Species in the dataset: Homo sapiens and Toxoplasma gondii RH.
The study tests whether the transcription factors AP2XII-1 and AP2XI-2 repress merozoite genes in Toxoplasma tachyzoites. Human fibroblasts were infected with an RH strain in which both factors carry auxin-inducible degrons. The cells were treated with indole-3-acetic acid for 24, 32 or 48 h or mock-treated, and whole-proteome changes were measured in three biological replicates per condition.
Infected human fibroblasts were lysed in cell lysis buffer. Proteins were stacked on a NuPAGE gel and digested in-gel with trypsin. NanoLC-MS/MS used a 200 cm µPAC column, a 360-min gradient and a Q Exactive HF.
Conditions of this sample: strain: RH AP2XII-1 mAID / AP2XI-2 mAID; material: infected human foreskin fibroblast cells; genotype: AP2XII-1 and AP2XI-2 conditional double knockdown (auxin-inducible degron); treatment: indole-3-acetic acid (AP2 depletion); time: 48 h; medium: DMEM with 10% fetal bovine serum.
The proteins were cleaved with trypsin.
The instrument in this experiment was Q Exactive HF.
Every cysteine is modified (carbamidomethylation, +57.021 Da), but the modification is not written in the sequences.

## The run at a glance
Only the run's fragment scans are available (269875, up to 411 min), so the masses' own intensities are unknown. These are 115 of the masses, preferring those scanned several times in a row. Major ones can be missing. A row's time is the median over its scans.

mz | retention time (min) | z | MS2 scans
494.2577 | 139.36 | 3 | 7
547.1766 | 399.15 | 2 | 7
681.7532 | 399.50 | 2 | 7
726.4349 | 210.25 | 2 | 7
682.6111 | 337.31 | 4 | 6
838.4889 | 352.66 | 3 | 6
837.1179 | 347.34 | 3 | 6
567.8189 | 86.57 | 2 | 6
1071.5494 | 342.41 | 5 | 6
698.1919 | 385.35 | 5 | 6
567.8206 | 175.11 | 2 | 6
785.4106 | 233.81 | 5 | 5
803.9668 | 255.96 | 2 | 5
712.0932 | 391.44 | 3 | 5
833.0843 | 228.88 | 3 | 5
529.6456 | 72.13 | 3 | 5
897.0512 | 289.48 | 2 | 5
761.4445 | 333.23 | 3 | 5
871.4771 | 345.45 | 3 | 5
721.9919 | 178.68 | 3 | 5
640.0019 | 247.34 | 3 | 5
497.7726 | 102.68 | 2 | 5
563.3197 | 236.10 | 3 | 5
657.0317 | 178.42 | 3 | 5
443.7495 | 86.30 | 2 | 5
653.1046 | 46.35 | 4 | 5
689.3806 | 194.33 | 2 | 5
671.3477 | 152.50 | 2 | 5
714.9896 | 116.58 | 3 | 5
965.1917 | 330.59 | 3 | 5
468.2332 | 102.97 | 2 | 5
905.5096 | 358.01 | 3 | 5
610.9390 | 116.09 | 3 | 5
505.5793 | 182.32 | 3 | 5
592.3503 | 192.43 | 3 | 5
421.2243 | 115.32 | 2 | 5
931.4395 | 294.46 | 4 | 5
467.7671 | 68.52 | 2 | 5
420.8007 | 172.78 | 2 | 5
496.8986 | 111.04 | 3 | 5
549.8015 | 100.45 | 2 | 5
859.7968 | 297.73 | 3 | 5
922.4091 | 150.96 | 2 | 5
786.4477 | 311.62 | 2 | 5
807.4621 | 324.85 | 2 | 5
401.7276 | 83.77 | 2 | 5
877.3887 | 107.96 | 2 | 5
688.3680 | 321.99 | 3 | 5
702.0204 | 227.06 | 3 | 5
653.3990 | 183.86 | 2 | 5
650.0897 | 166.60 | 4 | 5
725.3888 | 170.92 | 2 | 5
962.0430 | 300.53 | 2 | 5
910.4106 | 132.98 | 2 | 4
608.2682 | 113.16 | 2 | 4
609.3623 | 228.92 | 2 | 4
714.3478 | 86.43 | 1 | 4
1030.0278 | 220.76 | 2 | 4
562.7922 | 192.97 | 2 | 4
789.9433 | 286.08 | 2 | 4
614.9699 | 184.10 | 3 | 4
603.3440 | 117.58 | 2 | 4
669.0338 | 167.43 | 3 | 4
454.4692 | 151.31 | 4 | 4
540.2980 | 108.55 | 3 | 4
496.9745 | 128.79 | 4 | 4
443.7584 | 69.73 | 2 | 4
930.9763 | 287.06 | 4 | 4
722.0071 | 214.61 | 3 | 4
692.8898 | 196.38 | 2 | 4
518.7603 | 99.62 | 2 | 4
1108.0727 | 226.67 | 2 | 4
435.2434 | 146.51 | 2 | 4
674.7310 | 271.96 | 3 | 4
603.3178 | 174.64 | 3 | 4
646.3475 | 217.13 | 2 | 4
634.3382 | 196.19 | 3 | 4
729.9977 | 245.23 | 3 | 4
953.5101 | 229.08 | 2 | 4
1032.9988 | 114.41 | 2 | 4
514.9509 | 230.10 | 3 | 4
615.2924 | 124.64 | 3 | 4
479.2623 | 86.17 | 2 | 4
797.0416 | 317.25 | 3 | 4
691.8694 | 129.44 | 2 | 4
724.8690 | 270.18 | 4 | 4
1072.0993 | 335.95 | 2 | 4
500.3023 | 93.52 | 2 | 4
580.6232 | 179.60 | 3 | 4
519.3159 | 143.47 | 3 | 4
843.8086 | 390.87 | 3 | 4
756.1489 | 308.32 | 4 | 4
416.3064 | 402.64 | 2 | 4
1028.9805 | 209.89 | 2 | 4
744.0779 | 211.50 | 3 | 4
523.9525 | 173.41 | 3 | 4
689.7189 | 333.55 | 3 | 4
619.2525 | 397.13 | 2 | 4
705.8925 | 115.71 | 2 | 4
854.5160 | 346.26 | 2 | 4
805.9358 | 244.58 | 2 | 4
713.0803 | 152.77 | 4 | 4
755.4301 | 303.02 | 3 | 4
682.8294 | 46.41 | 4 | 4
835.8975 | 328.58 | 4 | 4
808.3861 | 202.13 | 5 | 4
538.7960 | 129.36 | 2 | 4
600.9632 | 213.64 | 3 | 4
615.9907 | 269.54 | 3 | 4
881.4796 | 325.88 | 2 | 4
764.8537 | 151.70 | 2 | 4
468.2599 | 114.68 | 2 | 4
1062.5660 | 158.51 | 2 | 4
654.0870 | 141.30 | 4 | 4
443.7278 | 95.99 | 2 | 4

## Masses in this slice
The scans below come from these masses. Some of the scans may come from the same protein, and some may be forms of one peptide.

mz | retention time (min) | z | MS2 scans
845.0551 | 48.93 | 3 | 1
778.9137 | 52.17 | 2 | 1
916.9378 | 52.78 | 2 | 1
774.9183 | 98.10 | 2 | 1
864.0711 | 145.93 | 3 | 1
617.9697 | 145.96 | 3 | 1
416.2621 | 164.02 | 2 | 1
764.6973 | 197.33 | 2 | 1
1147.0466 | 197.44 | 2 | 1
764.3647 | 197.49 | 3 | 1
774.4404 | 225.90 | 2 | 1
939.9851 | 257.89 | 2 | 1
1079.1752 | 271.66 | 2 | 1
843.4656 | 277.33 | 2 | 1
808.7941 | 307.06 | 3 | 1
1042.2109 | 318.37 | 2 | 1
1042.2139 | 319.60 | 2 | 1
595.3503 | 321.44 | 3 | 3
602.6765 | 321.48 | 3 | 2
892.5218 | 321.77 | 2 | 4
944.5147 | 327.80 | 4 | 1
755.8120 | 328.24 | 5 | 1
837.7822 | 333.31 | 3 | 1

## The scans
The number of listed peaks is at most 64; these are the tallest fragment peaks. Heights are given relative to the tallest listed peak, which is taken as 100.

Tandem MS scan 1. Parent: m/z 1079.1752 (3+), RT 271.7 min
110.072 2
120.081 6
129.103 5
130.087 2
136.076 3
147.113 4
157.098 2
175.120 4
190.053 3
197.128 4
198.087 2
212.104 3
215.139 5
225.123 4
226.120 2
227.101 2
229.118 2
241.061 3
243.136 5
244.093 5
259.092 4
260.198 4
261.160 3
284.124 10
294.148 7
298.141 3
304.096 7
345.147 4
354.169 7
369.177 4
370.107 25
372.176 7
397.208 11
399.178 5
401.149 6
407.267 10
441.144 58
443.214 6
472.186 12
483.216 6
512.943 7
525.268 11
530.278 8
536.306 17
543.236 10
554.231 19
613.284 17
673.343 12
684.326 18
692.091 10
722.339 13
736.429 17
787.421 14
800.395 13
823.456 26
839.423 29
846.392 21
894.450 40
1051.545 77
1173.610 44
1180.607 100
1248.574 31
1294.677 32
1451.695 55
Candidate: ELEAPADLQGSAEEDQEEIEDLSTVEFLK via the M+1 peak (more likely than not); ELEAPADLQ[Deamidated]GSAEEDQEEIEDLSTVEFLK (less likely); ELEAPADLQGSAEEDQ[Deamidated]EEIEDLSTVEFLK (less likely)
The 1 Da shift has two readings: isotope or deamidation.
Ion assignments for the leading candidate:
Imm-F: 120.081
y1-H2O: 129.103
y1-NH3: 130.087
y1: 147.113
a2: 215.139
b2-H2O: 225.123
b2: 243.136
y2: 260.198
PAD internal: 284.124
EAP internal: 298.141
b3-H2O: 354.169
EAPA internal: 369.177
b3: 372.176
PADL internal: 397.208
y3: 407.267
b4: 443.214
PADLQ internal: 525.268
y4: 536.306
y6: 736.429
y7: 823.456
b8: 839.423
y10: 1180.607

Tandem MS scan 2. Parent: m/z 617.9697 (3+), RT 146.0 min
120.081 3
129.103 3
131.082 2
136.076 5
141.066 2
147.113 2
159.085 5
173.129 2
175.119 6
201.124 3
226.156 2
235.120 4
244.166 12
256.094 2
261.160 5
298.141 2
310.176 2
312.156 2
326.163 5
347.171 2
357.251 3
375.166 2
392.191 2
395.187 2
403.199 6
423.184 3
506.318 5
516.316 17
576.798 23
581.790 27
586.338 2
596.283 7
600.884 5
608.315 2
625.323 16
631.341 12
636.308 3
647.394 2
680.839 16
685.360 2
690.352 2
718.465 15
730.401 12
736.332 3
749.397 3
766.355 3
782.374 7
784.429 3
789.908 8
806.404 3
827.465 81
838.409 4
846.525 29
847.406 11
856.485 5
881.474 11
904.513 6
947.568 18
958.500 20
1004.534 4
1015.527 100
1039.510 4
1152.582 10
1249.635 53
Candidate: GTDSIEPHGMPVDLLDR (almost certain)
Ion assignments:
a2: 131.082
b2-H2O: 141.066
SI-CO internal: 173.129
y1: 175.119
SI internal: 201.124
PH internal: 235.120
b3-H2O: 256.094
PVD internal: 312.156
PHGM internal: 423.184
y4: 516.316
y10++: 576.798
y11++: 625.323
y5: 631.341
y12-H2O++: 680.839
y6: 730.401
y14++: 789.908
y7: 827.465
y15-H2O++: 838.409
y15++: 847.406
y8: 958.500
y9: 1015.527
y10: 1152.582
y11: 1249.635

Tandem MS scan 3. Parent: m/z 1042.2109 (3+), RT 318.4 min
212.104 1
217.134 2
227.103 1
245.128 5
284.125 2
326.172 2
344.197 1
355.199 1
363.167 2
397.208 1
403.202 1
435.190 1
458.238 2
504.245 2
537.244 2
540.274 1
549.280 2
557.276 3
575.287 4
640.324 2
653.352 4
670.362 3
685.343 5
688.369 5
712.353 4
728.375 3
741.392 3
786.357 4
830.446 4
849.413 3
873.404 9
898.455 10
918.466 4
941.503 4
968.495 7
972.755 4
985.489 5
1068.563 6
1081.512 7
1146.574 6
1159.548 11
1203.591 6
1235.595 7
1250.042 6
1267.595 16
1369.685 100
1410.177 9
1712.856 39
Candidate: TALAM[Oxidation]AIAASLGPEVPFVPLSSSSVYSSEVK (highly likely)
Ion assignments:
PF-CO internal: 217.134
PE internal: 227.103
PF internal: 245.128
GPE internal: 284.125
PEV internal: 326.172
VPF internal: 344.197
SLGP internal: 355.199
y7-H2O++: 397.208
ALAM[Oxidation] internal: 403.202
b5: 504.245
y5: 549.280
b6-H2O: 557.276
b6: 575.287
b7-H2O: 670.362
y13++: 685.343
b7: 688.369
y6: 712.353
b8-H2O: 741.392
b9: 830.446
y8: 898.455
y9: 985.489
y11: 1159.548
y13: 1369.685
y16: 1712.856

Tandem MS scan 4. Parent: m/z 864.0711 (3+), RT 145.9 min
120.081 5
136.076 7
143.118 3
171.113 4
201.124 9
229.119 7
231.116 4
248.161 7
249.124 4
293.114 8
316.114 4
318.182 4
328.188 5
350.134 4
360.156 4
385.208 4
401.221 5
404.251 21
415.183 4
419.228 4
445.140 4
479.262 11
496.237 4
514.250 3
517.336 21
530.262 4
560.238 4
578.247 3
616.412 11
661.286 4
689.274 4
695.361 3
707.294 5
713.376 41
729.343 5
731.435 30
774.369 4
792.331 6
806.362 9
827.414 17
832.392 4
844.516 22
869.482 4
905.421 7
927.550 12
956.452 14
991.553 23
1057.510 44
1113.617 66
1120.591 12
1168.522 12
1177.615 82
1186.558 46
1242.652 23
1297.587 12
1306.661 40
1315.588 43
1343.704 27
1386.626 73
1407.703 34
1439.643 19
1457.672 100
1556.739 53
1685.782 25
Candidate: EVYEGEVVEVAAEETENPHGGFAK (almost certain)
Ion assignments:
Imm-F: 120.081
Imm-Y: 136.076
VA-CO internal: 143.118
VA internal: 171.113
a2: 201.124
b2: 229.119
YE internal: 293.114
EGE internal: 316.114
EVV internal: 328.188
YEG internal: 350.134
GEVV internal: 385.208
EGEV internal: 415.183
y5: 479.262
b5-H2O: 560.238
b5: 578.247
b6-H2O: 689.274
b6: 707.294
y7: 713.376
y14++: 729.343
b7: 806.362
y8: 827.414
b8: 905.421
y9: 956.452
y10: 1057.510
y11-H2O: 1168.522
y11: 1186.558
y12-H2O: 1297.587
y12: 1315.588
y13: 1386.626
y14-H2O: 1439.643
y14: 1457.672
y15: 1556.739
y16: 1685.782

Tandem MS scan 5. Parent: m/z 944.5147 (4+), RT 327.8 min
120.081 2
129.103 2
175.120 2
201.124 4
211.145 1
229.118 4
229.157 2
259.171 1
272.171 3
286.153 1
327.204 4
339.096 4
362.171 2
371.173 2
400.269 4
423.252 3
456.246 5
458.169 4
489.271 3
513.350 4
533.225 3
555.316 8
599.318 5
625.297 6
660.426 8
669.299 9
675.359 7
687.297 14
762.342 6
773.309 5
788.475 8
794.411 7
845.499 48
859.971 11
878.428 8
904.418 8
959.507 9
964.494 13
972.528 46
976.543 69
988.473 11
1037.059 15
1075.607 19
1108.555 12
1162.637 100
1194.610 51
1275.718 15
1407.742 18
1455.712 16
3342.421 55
Candidate: EVVQVVTLHDLDVANAKPQGGTDIISVMGQFLKPR (highly likely)
Ion assignments:
Imm-F: 120.081
y1: 175.120
a2: 201.124
b2: 229.118
y2: 272.171
VVQ internal: 327.204
y3: 400.269
y7++: 423.252
b4: 456.246
y4: 513.350
b5: 555.316
y5: 660.426
y6: 788.475
y7: 845.499
y16++: 859.971
y8-NH3: 959.507
y18++: 972.528
y8: 976.543
y9: 1075.607
y10: 1162.637
y11: 1275.718

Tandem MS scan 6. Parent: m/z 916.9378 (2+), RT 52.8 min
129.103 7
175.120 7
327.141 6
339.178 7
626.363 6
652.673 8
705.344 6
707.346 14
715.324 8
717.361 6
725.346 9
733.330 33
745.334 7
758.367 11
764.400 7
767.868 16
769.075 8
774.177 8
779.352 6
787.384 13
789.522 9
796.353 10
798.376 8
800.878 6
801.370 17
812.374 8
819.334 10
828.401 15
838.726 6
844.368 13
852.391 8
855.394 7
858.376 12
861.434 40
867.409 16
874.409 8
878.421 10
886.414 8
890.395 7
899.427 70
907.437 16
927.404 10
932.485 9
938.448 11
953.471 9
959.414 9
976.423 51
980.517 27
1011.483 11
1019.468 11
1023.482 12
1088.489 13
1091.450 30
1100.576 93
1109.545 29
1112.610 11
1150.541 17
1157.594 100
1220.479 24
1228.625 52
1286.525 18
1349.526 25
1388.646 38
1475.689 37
Candidate: SPATSCAGPAAGASETAGLR via the M+1 peak (highly likely)
Ion assignments:
y1: 175.120
y8-NH3: 787.384
y9: 861.434
parent-H2O++: 907.437
y10: 932.485
y12: 1100.576
y13: 1157.594
y14: 1228.625
y15: 1388.646
y16: 1475.689

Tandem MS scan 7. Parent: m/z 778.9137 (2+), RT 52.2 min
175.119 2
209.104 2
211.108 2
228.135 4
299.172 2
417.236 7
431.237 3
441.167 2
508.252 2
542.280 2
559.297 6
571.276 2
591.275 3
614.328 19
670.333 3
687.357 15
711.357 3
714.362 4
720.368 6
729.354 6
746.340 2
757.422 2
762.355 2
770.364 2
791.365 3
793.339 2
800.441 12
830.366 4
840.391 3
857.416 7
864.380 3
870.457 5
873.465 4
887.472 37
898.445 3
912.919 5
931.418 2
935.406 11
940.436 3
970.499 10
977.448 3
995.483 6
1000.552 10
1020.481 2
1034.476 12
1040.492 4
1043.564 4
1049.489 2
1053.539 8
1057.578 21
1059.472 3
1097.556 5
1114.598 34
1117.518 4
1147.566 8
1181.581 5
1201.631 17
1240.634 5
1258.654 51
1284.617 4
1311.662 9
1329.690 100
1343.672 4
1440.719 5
Candidate: VQAGSGGLSLQQQQR (almost certain)
Ion assignments:
y1: 175.119
b2-NH3: 211.108
b2: 228.135
b3: 299.172
y3: 431.237
y4: 559.297
y5-NH3: 670.333
y5: 687.357
y14-H2O++: 720.368
y6: 800.441
y7: 887.472
y8: 1000.552
y9: 1057.578
y10: 1114.598
y11: 1201.631
y12-H2O: 1240.634
y12: 1258.654
y13: 1329.690
y14-NH3: 1440.719

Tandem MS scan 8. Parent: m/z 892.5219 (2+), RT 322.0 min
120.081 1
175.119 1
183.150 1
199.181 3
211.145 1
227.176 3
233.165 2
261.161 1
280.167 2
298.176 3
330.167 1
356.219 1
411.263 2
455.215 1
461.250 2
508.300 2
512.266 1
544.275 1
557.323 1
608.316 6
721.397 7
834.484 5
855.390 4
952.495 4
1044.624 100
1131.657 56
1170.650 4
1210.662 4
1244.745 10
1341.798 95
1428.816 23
Candidate: ILESPLSPIIIFATNR (almost certain)
Ion assignments:
Imm-F: 120.081
y1: 175.119
PL-CO internal: 183.150
a2: 199.181
PL internal: 211.145
b2: 227.176
IF-CO internal: 233.165
IF internal: 261.161
SPL-H2O internal: 280.167
SPL internal: 298.176
LES internal: 330.167
b3: 356.219
LSPI internal: 411.263
y4: 461.250
y10-H2O++: 557.323
y5: 608.316
y6: 721.397
y7: 834.484
y9: 1044.624
y10: 1131.657
y11: 1244.745
y12: 1341.798
y13: 1428.816

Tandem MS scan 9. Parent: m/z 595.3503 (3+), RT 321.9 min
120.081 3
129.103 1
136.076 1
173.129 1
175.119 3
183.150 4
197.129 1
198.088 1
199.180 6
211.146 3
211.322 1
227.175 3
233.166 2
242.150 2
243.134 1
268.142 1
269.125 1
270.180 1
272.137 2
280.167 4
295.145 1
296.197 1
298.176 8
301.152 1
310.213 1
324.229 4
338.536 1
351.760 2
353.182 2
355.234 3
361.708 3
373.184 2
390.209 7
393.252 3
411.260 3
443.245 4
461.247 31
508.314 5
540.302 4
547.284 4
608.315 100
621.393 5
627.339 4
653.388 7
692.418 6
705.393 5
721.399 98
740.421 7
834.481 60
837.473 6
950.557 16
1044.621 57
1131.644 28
Same neutral mass as scan 8, at another charge and at about the same time. The peaks in common include scan 8's b2, y1, y4, y5, y6, y7, y9 and y10.
Candidate: ILESPLSPIIIFATNR (almost certain)
Ion assignments:
Imm-F: 120.081
y1: 175.119
PL-CO internal: 183.150
a2: 199.180
PL internal: 211.146
b2: 227.175
LE internal: 243.134
y2-NH3: 272.137
SPL-H2O internal: 280.167
SPL internal: 298.176
PII internal: 324.229
y3-NH3: 373.184
y3: 390.209
LSPI internal: 411.260
b4: 443.245
y4: 461.247
PLSPI internal: 508.314
b5: 540.302
y5: 608.315
PLSPII internal: 621.393
b6: 653.388
y6: 721.399
b7: 740.421
y7: 834.481
b8: 837.473
b9: 950.557
y9: 1044.621
y10: 1131.644

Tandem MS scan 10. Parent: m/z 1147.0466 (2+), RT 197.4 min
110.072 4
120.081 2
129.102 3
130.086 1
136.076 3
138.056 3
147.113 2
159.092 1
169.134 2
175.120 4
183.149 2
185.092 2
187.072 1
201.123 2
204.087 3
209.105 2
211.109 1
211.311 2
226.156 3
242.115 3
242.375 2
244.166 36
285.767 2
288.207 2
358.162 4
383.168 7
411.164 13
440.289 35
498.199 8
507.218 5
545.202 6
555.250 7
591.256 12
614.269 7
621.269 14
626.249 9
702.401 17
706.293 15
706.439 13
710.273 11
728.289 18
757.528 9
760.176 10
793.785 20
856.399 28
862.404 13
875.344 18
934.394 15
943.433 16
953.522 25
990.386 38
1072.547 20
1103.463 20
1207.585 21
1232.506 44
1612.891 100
Candidate: SDAHSTEFDLEVEEYVPVPK via the M+2 peak (almost certain)
Ion assignments:
Imm-H: 110.072
Imm-F: 120.081
y1-H2O: 129.102
y1-NH3: 130.086
Imm-Y: 136.076
y1: 147.113
y2-H2O: 226.156
y2: 244.166
DLE internal: 358.162
a4: 383.168
b4: 411.164
y4: 440.289
b5: 498.199
b7-H2O: 710.273
b7: 728.289
b8: 875.344
b9: 990.386
b10: 1103.463
b11: 1232.506

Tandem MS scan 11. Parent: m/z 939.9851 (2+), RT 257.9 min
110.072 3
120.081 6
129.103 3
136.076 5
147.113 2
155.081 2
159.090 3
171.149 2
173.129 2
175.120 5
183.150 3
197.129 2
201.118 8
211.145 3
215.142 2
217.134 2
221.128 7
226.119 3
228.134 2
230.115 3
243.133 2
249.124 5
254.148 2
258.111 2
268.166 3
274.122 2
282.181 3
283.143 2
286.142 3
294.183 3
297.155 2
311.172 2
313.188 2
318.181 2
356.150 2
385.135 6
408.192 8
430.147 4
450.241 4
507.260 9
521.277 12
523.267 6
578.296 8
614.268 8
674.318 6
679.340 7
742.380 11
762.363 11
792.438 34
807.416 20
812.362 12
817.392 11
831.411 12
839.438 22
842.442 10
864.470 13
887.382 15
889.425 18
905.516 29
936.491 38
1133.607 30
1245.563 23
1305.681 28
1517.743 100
Candidate: TFLPDGDLDIGVISFNR (highly likely)
Ion assignments:
Imm-F: 120.081
y1: 175.120
a2: 221.128
b2: 249.124
GDL internal: 286.142
PDGD internal: 385.135
y4: 523.267
y7: 792.438
y15-NH3++: 807.416
y8: 905.516
y12: 1305.681
y14: 1517.743

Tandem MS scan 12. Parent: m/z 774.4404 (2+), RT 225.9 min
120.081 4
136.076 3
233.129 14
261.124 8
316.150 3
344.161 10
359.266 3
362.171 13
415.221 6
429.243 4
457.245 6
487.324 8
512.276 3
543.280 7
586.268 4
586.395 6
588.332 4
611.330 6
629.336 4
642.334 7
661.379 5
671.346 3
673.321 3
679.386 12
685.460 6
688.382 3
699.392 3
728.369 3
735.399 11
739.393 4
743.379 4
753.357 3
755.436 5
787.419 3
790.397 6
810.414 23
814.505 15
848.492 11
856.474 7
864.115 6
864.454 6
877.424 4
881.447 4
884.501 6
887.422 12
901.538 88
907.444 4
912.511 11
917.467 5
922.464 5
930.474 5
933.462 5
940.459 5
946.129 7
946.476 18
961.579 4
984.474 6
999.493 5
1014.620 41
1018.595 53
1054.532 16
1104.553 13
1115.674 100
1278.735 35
Candidate: TAPYTISEVVQVLK (almost certain)
Ion assignments:
Imm-Y: 136.076
PY-CO internal: 233.129
PY internal: 261.124
SEV internal: 316.150
PYT-H2O internal: 344.161
y3: 359.266
PYT internal: 362.171
SEVV internal: 415.221
y4: 487.324
y5: 586.395
b6-H2O: 629.336
y12-H2O++: 679.386
y6: 685.460
y7: 814.505
y8-NH3: 884.501
y8: 901.538
y9: 1014.620
y10: 1115.674
y11: 1278.735

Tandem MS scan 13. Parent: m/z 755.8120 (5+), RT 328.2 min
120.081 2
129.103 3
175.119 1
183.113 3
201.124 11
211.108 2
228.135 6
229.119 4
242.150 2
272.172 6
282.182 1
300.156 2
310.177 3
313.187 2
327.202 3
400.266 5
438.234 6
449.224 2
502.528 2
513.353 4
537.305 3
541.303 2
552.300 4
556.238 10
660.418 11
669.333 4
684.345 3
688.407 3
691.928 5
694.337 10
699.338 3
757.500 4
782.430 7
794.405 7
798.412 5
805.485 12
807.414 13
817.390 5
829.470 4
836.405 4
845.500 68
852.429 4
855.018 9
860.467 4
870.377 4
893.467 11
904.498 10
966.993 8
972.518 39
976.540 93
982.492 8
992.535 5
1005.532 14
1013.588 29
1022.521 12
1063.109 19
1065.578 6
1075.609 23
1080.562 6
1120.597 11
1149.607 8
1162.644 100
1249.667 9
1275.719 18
Same neutral mass as scan 5, in a different charge state and at about the same time. Recurring here: scan 5's y4, y5, y7, y8, y9, y10, y11 and y18++.
Candidate: EVVQVVTLHDLDVANAKPQGGTDIISVMGQFLKPR (highly likely)
Ion assignments:
Imm-F: 120.081
y1: 175.119
a2: 201.124
b2-H2O: 211.108
VQ internal: 228.135
b2: 229.119
y2: 272.172
b3-H2O: 310.177
VVQ internal: 327.202
y3: 400.266
b4-H2O: 438.234
y4: 513.353
b5-H2O: 537.305
PQGGTD internal: 556.238
y5: 660.418
y7: 845.500
y18++: 972.518
y8: 976.540
y9: 1075.609
b10: 1120.597
y10: 1162.644
y11: 1275.719

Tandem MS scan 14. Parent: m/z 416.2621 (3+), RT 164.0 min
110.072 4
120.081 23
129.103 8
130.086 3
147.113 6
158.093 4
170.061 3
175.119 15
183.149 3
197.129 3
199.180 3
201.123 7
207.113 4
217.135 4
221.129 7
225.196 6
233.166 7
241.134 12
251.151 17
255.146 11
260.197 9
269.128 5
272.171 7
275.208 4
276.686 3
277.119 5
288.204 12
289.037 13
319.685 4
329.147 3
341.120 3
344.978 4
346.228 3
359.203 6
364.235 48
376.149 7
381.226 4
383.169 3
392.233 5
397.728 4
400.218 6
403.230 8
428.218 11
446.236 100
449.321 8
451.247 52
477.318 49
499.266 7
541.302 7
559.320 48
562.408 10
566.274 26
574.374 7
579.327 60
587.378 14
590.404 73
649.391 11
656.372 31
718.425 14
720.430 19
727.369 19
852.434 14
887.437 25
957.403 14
Candidate: LHLLLPLSSPR via the M+1 peak (almost certain)
Ion assignments:
Imm-H: 110.072
y1-NH3: 158.093
y1: 175.119
LS internal: 201.123
b2: 251.151
y2-NH3: 255.146
y2: 272.171
y6-H2O++: 319.685
b3-H2O: 346.228
y3: 359.203
b3: 364.235
y4: 446.236
a4: 449.321
b4: 477.318
y5: 559.320
a5: 562.408
b5: 590.404
y6: 656.372

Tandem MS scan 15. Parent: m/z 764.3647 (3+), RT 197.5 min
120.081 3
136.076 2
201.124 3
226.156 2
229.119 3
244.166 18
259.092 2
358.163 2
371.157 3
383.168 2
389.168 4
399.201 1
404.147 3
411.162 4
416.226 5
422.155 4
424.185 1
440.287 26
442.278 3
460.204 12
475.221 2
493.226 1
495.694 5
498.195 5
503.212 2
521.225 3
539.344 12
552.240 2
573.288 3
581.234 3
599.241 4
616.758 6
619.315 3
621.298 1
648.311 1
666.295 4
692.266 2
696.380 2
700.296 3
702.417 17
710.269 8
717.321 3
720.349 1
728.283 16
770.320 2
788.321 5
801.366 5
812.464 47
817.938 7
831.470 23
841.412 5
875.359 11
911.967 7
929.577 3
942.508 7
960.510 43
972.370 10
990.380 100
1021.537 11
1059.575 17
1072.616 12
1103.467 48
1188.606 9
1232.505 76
Candidate: SDAHSTEFDLEVEEYVPVPK (almost certain)
Ion assignments:
Imm-F: 120.081
Imm-Y: 136.076
DL-CO internal: 201.124
y2-H2O: 226.156
DL internal: 229.119
y2: 244.166
EE internal: 259.092
DLE internal: 358.163
a4: 383.168
EEY-H2O internal: 404.147
b4: 411.162
y7++: 416.226
EEY internal: 422.155
y4: 440.287
b9++: 495.694
b5: 498.195
VEEY internal: 521.225
b10++: 552.240
b6-H2O: 581.234
b6: 599.241
b11++: 616.758
b12++: 666.295
a7: 700.296
y6: 702.417
b7-H2O: 710.269
b7: 728.283
y7: 831.470
b8: 875.359
y8-H2O: 942.508
y8: 960.510
b9-H2O: 972.370
b9: 990.380
y9: 1059.575
b10: 1103.467
y10: 1188.606
b11: 1232.505

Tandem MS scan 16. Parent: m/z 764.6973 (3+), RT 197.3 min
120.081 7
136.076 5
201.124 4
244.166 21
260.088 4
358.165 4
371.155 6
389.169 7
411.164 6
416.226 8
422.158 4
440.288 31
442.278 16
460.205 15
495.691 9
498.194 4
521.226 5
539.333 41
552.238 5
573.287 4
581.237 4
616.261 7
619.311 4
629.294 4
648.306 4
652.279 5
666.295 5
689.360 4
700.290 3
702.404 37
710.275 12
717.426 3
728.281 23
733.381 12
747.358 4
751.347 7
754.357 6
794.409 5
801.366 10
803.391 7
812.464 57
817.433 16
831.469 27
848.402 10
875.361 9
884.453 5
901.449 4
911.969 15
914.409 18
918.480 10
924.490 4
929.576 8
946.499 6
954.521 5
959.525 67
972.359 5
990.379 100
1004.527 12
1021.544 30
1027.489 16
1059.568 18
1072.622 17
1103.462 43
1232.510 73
Candidate: SDAHSTEFDLEVEEYVPVPK via the M+1 peak (almost certain)
Ion assignments:
Imm-F: 120.081
Imm-Y: 136.076
y2: 244.166
b4: 411.164
y7++: 416.226
EEY internal: 422.158
y4: 440.288
b9++: 495.691
b5: 498.194
VEEY internal: 521.226
b10++: 552.238
b6-H2O: 581.237
b12++: 666.295
a7: 700.290
b7-H2O: 710.275
b7: 728.281
y7: 831.469
b8: 875.361
b9-H2O: 972.359
b9: 990.379
y9: 1059.568
b10: 1103.462
b11: 1232.510

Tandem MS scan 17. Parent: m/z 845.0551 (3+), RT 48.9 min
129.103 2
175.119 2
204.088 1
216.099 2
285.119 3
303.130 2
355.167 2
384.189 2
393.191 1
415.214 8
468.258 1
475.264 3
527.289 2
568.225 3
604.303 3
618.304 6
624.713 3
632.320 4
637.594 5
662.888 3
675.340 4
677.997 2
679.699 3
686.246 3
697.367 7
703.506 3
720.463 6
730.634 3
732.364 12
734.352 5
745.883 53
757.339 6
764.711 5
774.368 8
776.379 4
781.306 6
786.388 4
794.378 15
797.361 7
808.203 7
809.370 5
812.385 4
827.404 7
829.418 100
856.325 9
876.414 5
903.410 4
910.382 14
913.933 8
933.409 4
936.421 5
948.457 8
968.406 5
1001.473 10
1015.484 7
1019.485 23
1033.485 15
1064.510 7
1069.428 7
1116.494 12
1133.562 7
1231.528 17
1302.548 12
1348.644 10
Candidate: SQSVPSHAPGAPNADDGDPGAEASAAR via the M+1 peak (almost certain)
Ion assignments:
y1: 175.119
b2: 216.099
b3-H2O: 285.119
b3: 303.130
b4-H2O: 384.189
PSHA internal: 393.191
y9++: 415.214
y5: 475.264
y6: 604.303
y7: 675.340
y8: 732.364
y16++: 757.339
b8-H2O: 776.379
b8: 794.378
y9-NH3: 812.385
y9: 829.418
b10: 948.457
y11: 1001.473
b11: 1019.485
y12: 1116.494
y13: 1231.528
y14: 1302.548

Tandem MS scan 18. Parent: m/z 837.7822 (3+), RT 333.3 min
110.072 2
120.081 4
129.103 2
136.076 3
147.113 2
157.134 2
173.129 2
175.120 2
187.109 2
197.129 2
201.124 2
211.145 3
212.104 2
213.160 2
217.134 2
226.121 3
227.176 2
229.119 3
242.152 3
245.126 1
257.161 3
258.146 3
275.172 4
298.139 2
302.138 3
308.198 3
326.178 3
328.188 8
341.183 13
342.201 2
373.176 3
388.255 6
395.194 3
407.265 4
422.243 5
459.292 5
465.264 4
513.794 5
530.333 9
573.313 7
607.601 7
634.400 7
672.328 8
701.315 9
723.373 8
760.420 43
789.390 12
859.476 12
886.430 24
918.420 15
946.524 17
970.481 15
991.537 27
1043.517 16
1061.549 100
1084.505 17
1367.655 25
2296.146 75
Candidate: NPPIVLLDEATSSLDSVTEAAIQK (almost certain)
Ion assignments:
y1-H2O: 129.103
y1: 147.113
SL-CO internal: 173.129
SV internal: 187.109
SL internal: 201.124
PI internal: 211.145
b2: 212.104
IV internal: 213.160
LL internal: 227.176
LD internal: 229.119
IQ internal: 242.152
y2-H2O: 257.161
y2-NH3: 258.146
y2: 275.172
PPI internal: 308.198
LLD internal: 342.201
y3: 388.255
PPIV internal: 407.265
b4: 422.243
y4: 459.292
y5: 530.333
b6: 634.400
y7: 760.420
y9: 946.524
b9: 991.537
y10: 1061.549

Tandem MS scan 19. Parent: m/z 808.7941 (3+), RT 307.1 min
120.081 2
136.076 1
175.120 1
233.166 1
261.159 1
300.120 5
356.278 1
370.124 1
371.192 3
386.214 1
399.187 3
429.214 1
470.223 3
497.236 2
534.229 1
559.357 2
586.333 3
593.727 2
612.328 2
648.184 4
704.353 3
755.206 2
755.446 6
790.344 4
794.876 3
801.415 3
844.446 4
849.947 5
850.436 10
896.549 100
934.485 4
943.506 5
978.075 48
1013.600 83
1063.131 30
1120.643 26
Candidate: SPDVAYPVLRPLITFPLVSPSR (highly likely)
Ion assignments:
Imm-F: 120.081
Imm-Y: 136.076
y1: 175.120
b3: 300.120
a4: 371.192
b4: 399.187
y4-NH3: 429.214
b5: 470.223
y7: 755.446
y16++: 896.549
y17++: 978.075
y18++: 1013.600
y19++: 1063.131
y20++: 1120.643

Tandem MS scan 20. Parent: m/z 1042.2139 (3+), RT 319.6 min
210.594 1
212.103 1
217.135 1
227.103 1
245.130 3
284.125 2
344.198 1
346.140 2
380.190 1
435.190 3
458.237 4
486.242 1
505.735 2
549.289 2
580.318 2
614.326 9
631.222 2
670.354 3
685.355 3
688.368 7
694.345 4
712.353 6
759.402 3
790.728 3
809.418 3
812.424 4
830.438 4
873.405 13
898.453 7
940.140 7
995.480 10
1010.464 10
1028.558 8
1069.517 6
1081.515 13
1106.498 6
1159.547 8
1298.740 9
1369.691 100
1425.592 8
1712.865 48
The same precursor as scan 3. The peaks in common include that scan's b9, y5, y6, y8, y11, y13, y13++ and y16.
Candidate: TALAM[Oxidation]AIAASLGPEVPFVPLSSSSVYSSEVK (highly likely)
Ion assignments:
PF-CO internal: 217.135
PE internal: 227.103
PF internal: 245.130
GPE internal: 284.125
VPF internal: 344.198
b5-H2O: 486.242
y5: 549.289
b7-H2O: 670.354
y13++: 685.355
b7: 688.368
y6-H2O: 694.345
y6: 712.353
b8: 759.402
b9-H2O: 812.424
b9: 830.438
y8: 898.453
y11: 1159.547
y13: 1369.691
y16: 1712.865

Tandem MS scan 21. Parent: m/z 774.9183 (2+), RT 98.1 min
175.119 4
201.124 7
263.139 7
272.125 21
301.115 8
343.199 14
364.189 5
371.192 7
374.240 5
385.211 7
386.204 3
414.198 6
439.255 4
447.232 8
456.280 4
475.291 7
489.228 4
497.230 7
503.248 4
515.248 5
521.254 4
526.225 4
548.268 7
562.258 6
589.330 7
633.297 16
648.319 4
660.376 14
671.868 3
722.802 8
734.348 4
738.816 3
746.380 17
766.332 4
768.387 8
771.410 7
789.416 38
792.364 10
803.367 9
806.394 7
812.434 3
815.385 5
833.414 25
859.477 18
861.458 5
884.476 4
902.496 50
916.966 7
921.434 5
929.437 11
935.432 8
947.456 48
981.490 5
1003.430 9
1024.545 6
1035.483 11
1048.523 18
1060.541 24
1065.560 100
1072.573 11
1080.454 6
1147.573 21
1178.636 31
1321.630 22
Candidate: VGDVIYIEANTGAVK (almost certain)
Ion assignments:
b3: 272.125
a4: 343.199
b4: 371.192
y4: 374.240
GDVI internal: 385.211
y8-H2O++: 386.204
y5: 475.291
y6: 589.330
y7: 660.376
y8-H2O: 771.410
y8: 789.416
y9-H2O: 884.476
y9: 902.496
y10-NH3: 1048.523
y10: 1065.560
y11: 1178.636
Apparently also in the isolation window: DISSSLNSLADSNAR (2+, m/z 775.38): y1 175.119, y4 447.232, y5 562.258, y6 633.297, y7 746.380, y8 833.414, y9 947.456, y10 1060.541, y11 1147.573, y13 1321.630

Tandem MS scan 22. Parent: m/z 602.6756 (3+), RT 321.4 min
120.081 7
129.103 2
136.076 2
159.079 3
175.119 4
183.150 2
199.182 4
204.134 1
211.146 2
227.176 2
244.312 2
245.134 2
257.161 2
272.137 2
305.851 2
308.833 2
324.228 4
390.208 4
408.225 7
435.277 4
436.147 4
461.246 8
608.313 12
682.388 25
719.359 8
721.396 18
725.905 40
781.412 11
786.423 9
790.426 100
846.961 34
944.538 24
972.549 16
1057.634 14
Candidate: unidentified

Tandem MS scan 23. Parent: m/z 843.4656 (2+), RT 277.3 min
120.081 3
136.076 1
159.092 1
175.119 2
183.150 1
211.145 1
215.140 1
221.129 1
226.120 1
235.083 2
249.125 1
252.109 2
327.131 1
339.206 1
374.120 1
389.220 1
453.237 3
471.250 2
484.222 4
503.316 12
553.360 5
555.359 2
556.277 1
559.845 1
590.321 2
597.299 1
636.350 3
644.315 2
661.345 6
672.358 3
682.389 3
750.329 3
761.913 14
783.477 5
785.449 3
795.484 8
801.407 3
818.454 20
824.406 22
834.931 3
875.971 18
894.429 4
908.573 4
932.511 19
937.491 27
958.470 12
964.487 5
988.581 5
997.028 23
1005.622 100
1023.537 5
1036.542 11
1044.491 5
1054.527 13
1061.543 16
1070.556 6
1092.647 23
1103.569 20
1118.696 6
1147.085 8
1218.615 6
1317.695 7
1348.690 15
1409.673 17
Candidate: unidentified

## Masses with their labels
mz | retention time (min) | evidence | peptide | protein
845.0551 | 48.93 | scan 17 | SQSVPSHAPGAPNADDGDPGAEASAAR via the M+1 peak | PAP/OAS1 substrate-binding-related domain-containing protein (A0A0F7V3N9)
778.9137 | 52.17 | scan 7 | VQAGSGGLSLQQQQR | RuvB-like helicase (B6KS88)
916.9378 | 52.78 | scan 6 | SPATSCAGPAAGASETAGLR via the M+1 peak | PAP/OAS1 substrate-binding-related domain-containing protein (A0A0F7V3N9)
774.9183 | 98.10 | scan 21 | VGDVIYIEANTGAVK | RuvB-like helicase (B6KS88)
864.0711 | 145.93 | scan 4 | EVYEGEVVEVAAEETENPHGGFAK | RuvB-like helicase (B6KS88)
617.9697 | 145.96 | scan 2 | GTDSIEPHGMPVDLLDR | RuvB-like helicase (B6KS88)
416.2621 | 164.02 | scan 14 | LHLLLPLSSPR via the M+1 peak | PAP/OAS1 substrate-binding-related domain-containing protein (A0A0F7V3N9)
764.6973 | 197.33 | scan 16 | SDAHSTEFDLEVEEYVPVPK via the M+1 peak | RuvB-like helicase (B6KS88)
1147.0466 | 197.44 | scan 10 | SDAHSTEFDLEVEEYVPVPK via the M+2 peak | RuvB-like helicase (B6KS88)
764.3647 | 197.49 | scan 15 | SDAHSTEFDLEVEEYVPVPK | RuvB-like helicase (B6KS88)
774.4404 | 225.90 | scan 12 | TAPYTISEVVQVLK | RuvB-like helicase (B6KS88)
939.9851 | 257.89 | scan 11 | TFLPDGDLDIGVISFNR | PAP/OAS1 substrate-binding-related domain-containing protein (A0A0F7V3N9)
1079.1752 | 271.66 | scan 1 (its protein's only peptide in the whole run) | ELEAPADLQGSAEEDQEEIEDLSTVEFLK via the M+1 peak (uncertain) | ABC transporter transmembrane region domain-containing protein (B6KDL5) (rests on one peptide)
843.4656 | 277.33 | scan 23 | not assigned | -
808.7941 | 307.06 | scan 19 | SPDVAYPVLRPLITFPLVSPSR | PAP/OAS1 substrate-binding-related domain-containing protein (A0A0F7V3N9)
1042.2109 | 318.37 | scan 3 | TALAM[Oxidation]AIAASLGPEVPFVPLSSSSVYSSEVK | RuvB-like helicase (B6KS88)
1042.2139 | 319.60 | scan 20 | TALAM[Oxidation]AIAASLGPEVPFVPLSSSSVYSSEVK | RuvB-like helicase (B6KS88)
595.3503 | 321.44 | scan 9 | ILESPLSPIIIFATNR | RuvB-like helicase (B6KS88)
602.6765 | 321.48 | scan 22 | not assigned | -
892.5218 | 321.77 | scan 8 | ILESPLSPIIIFATNR | RuvB-like helicase (B6KS88)
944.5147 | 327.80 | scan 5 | EVVQVVTLHDLDVANAKPQGGTDIISVMGQFLKPR | RuvB-like helicase (B6KS88)
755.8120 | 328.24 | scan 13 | EVVQVVTLHDLDVANAKPQGGTDIISVMGQFLKPR | RuvB-like helicase (B6KS88)
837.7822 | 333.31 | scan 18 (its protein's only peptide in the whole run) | NPPIVLLDEATSSLDSVTEAAIQK | ABC transporter transmembrane region domain-containing protein (B6KDL5) (rests on one peptide)

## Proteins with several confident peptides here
- Scans 1 and 18: 2 peptides of ABC transporter transmembrane region domain-containing protein (BN1205_020590, B6KDL5, Toxoplasma gondii). These scans cover residues 404-432 and 1045-1068 of its 1163 residues.
- Scans 2, 3, 4, 5, 7, 8, 9, 10, 12, 13, 15, 16, 20 and 21: 9 peptides of RuvB-like helicase (BN1205_070360, B6KS88, Toxoplasma gondii). These scans cover residues 37-51, 114-144, 166-189, 224-238, 243-262, 270-304, 355-370, 377-393 and 399-412 of its 492 residues.
- Scans 6, 11, 14, 17 and 19: 5 peptides of PAP/OAS1 substrate-binding-related domain-containing protein (BN1205_030900, A0A0F7V3N9, Toxoplasma gondii). These scans cover residues 373-389, 947-968, 1603-1613, 2286-2312 and 2754-2773 of its 3445 residues.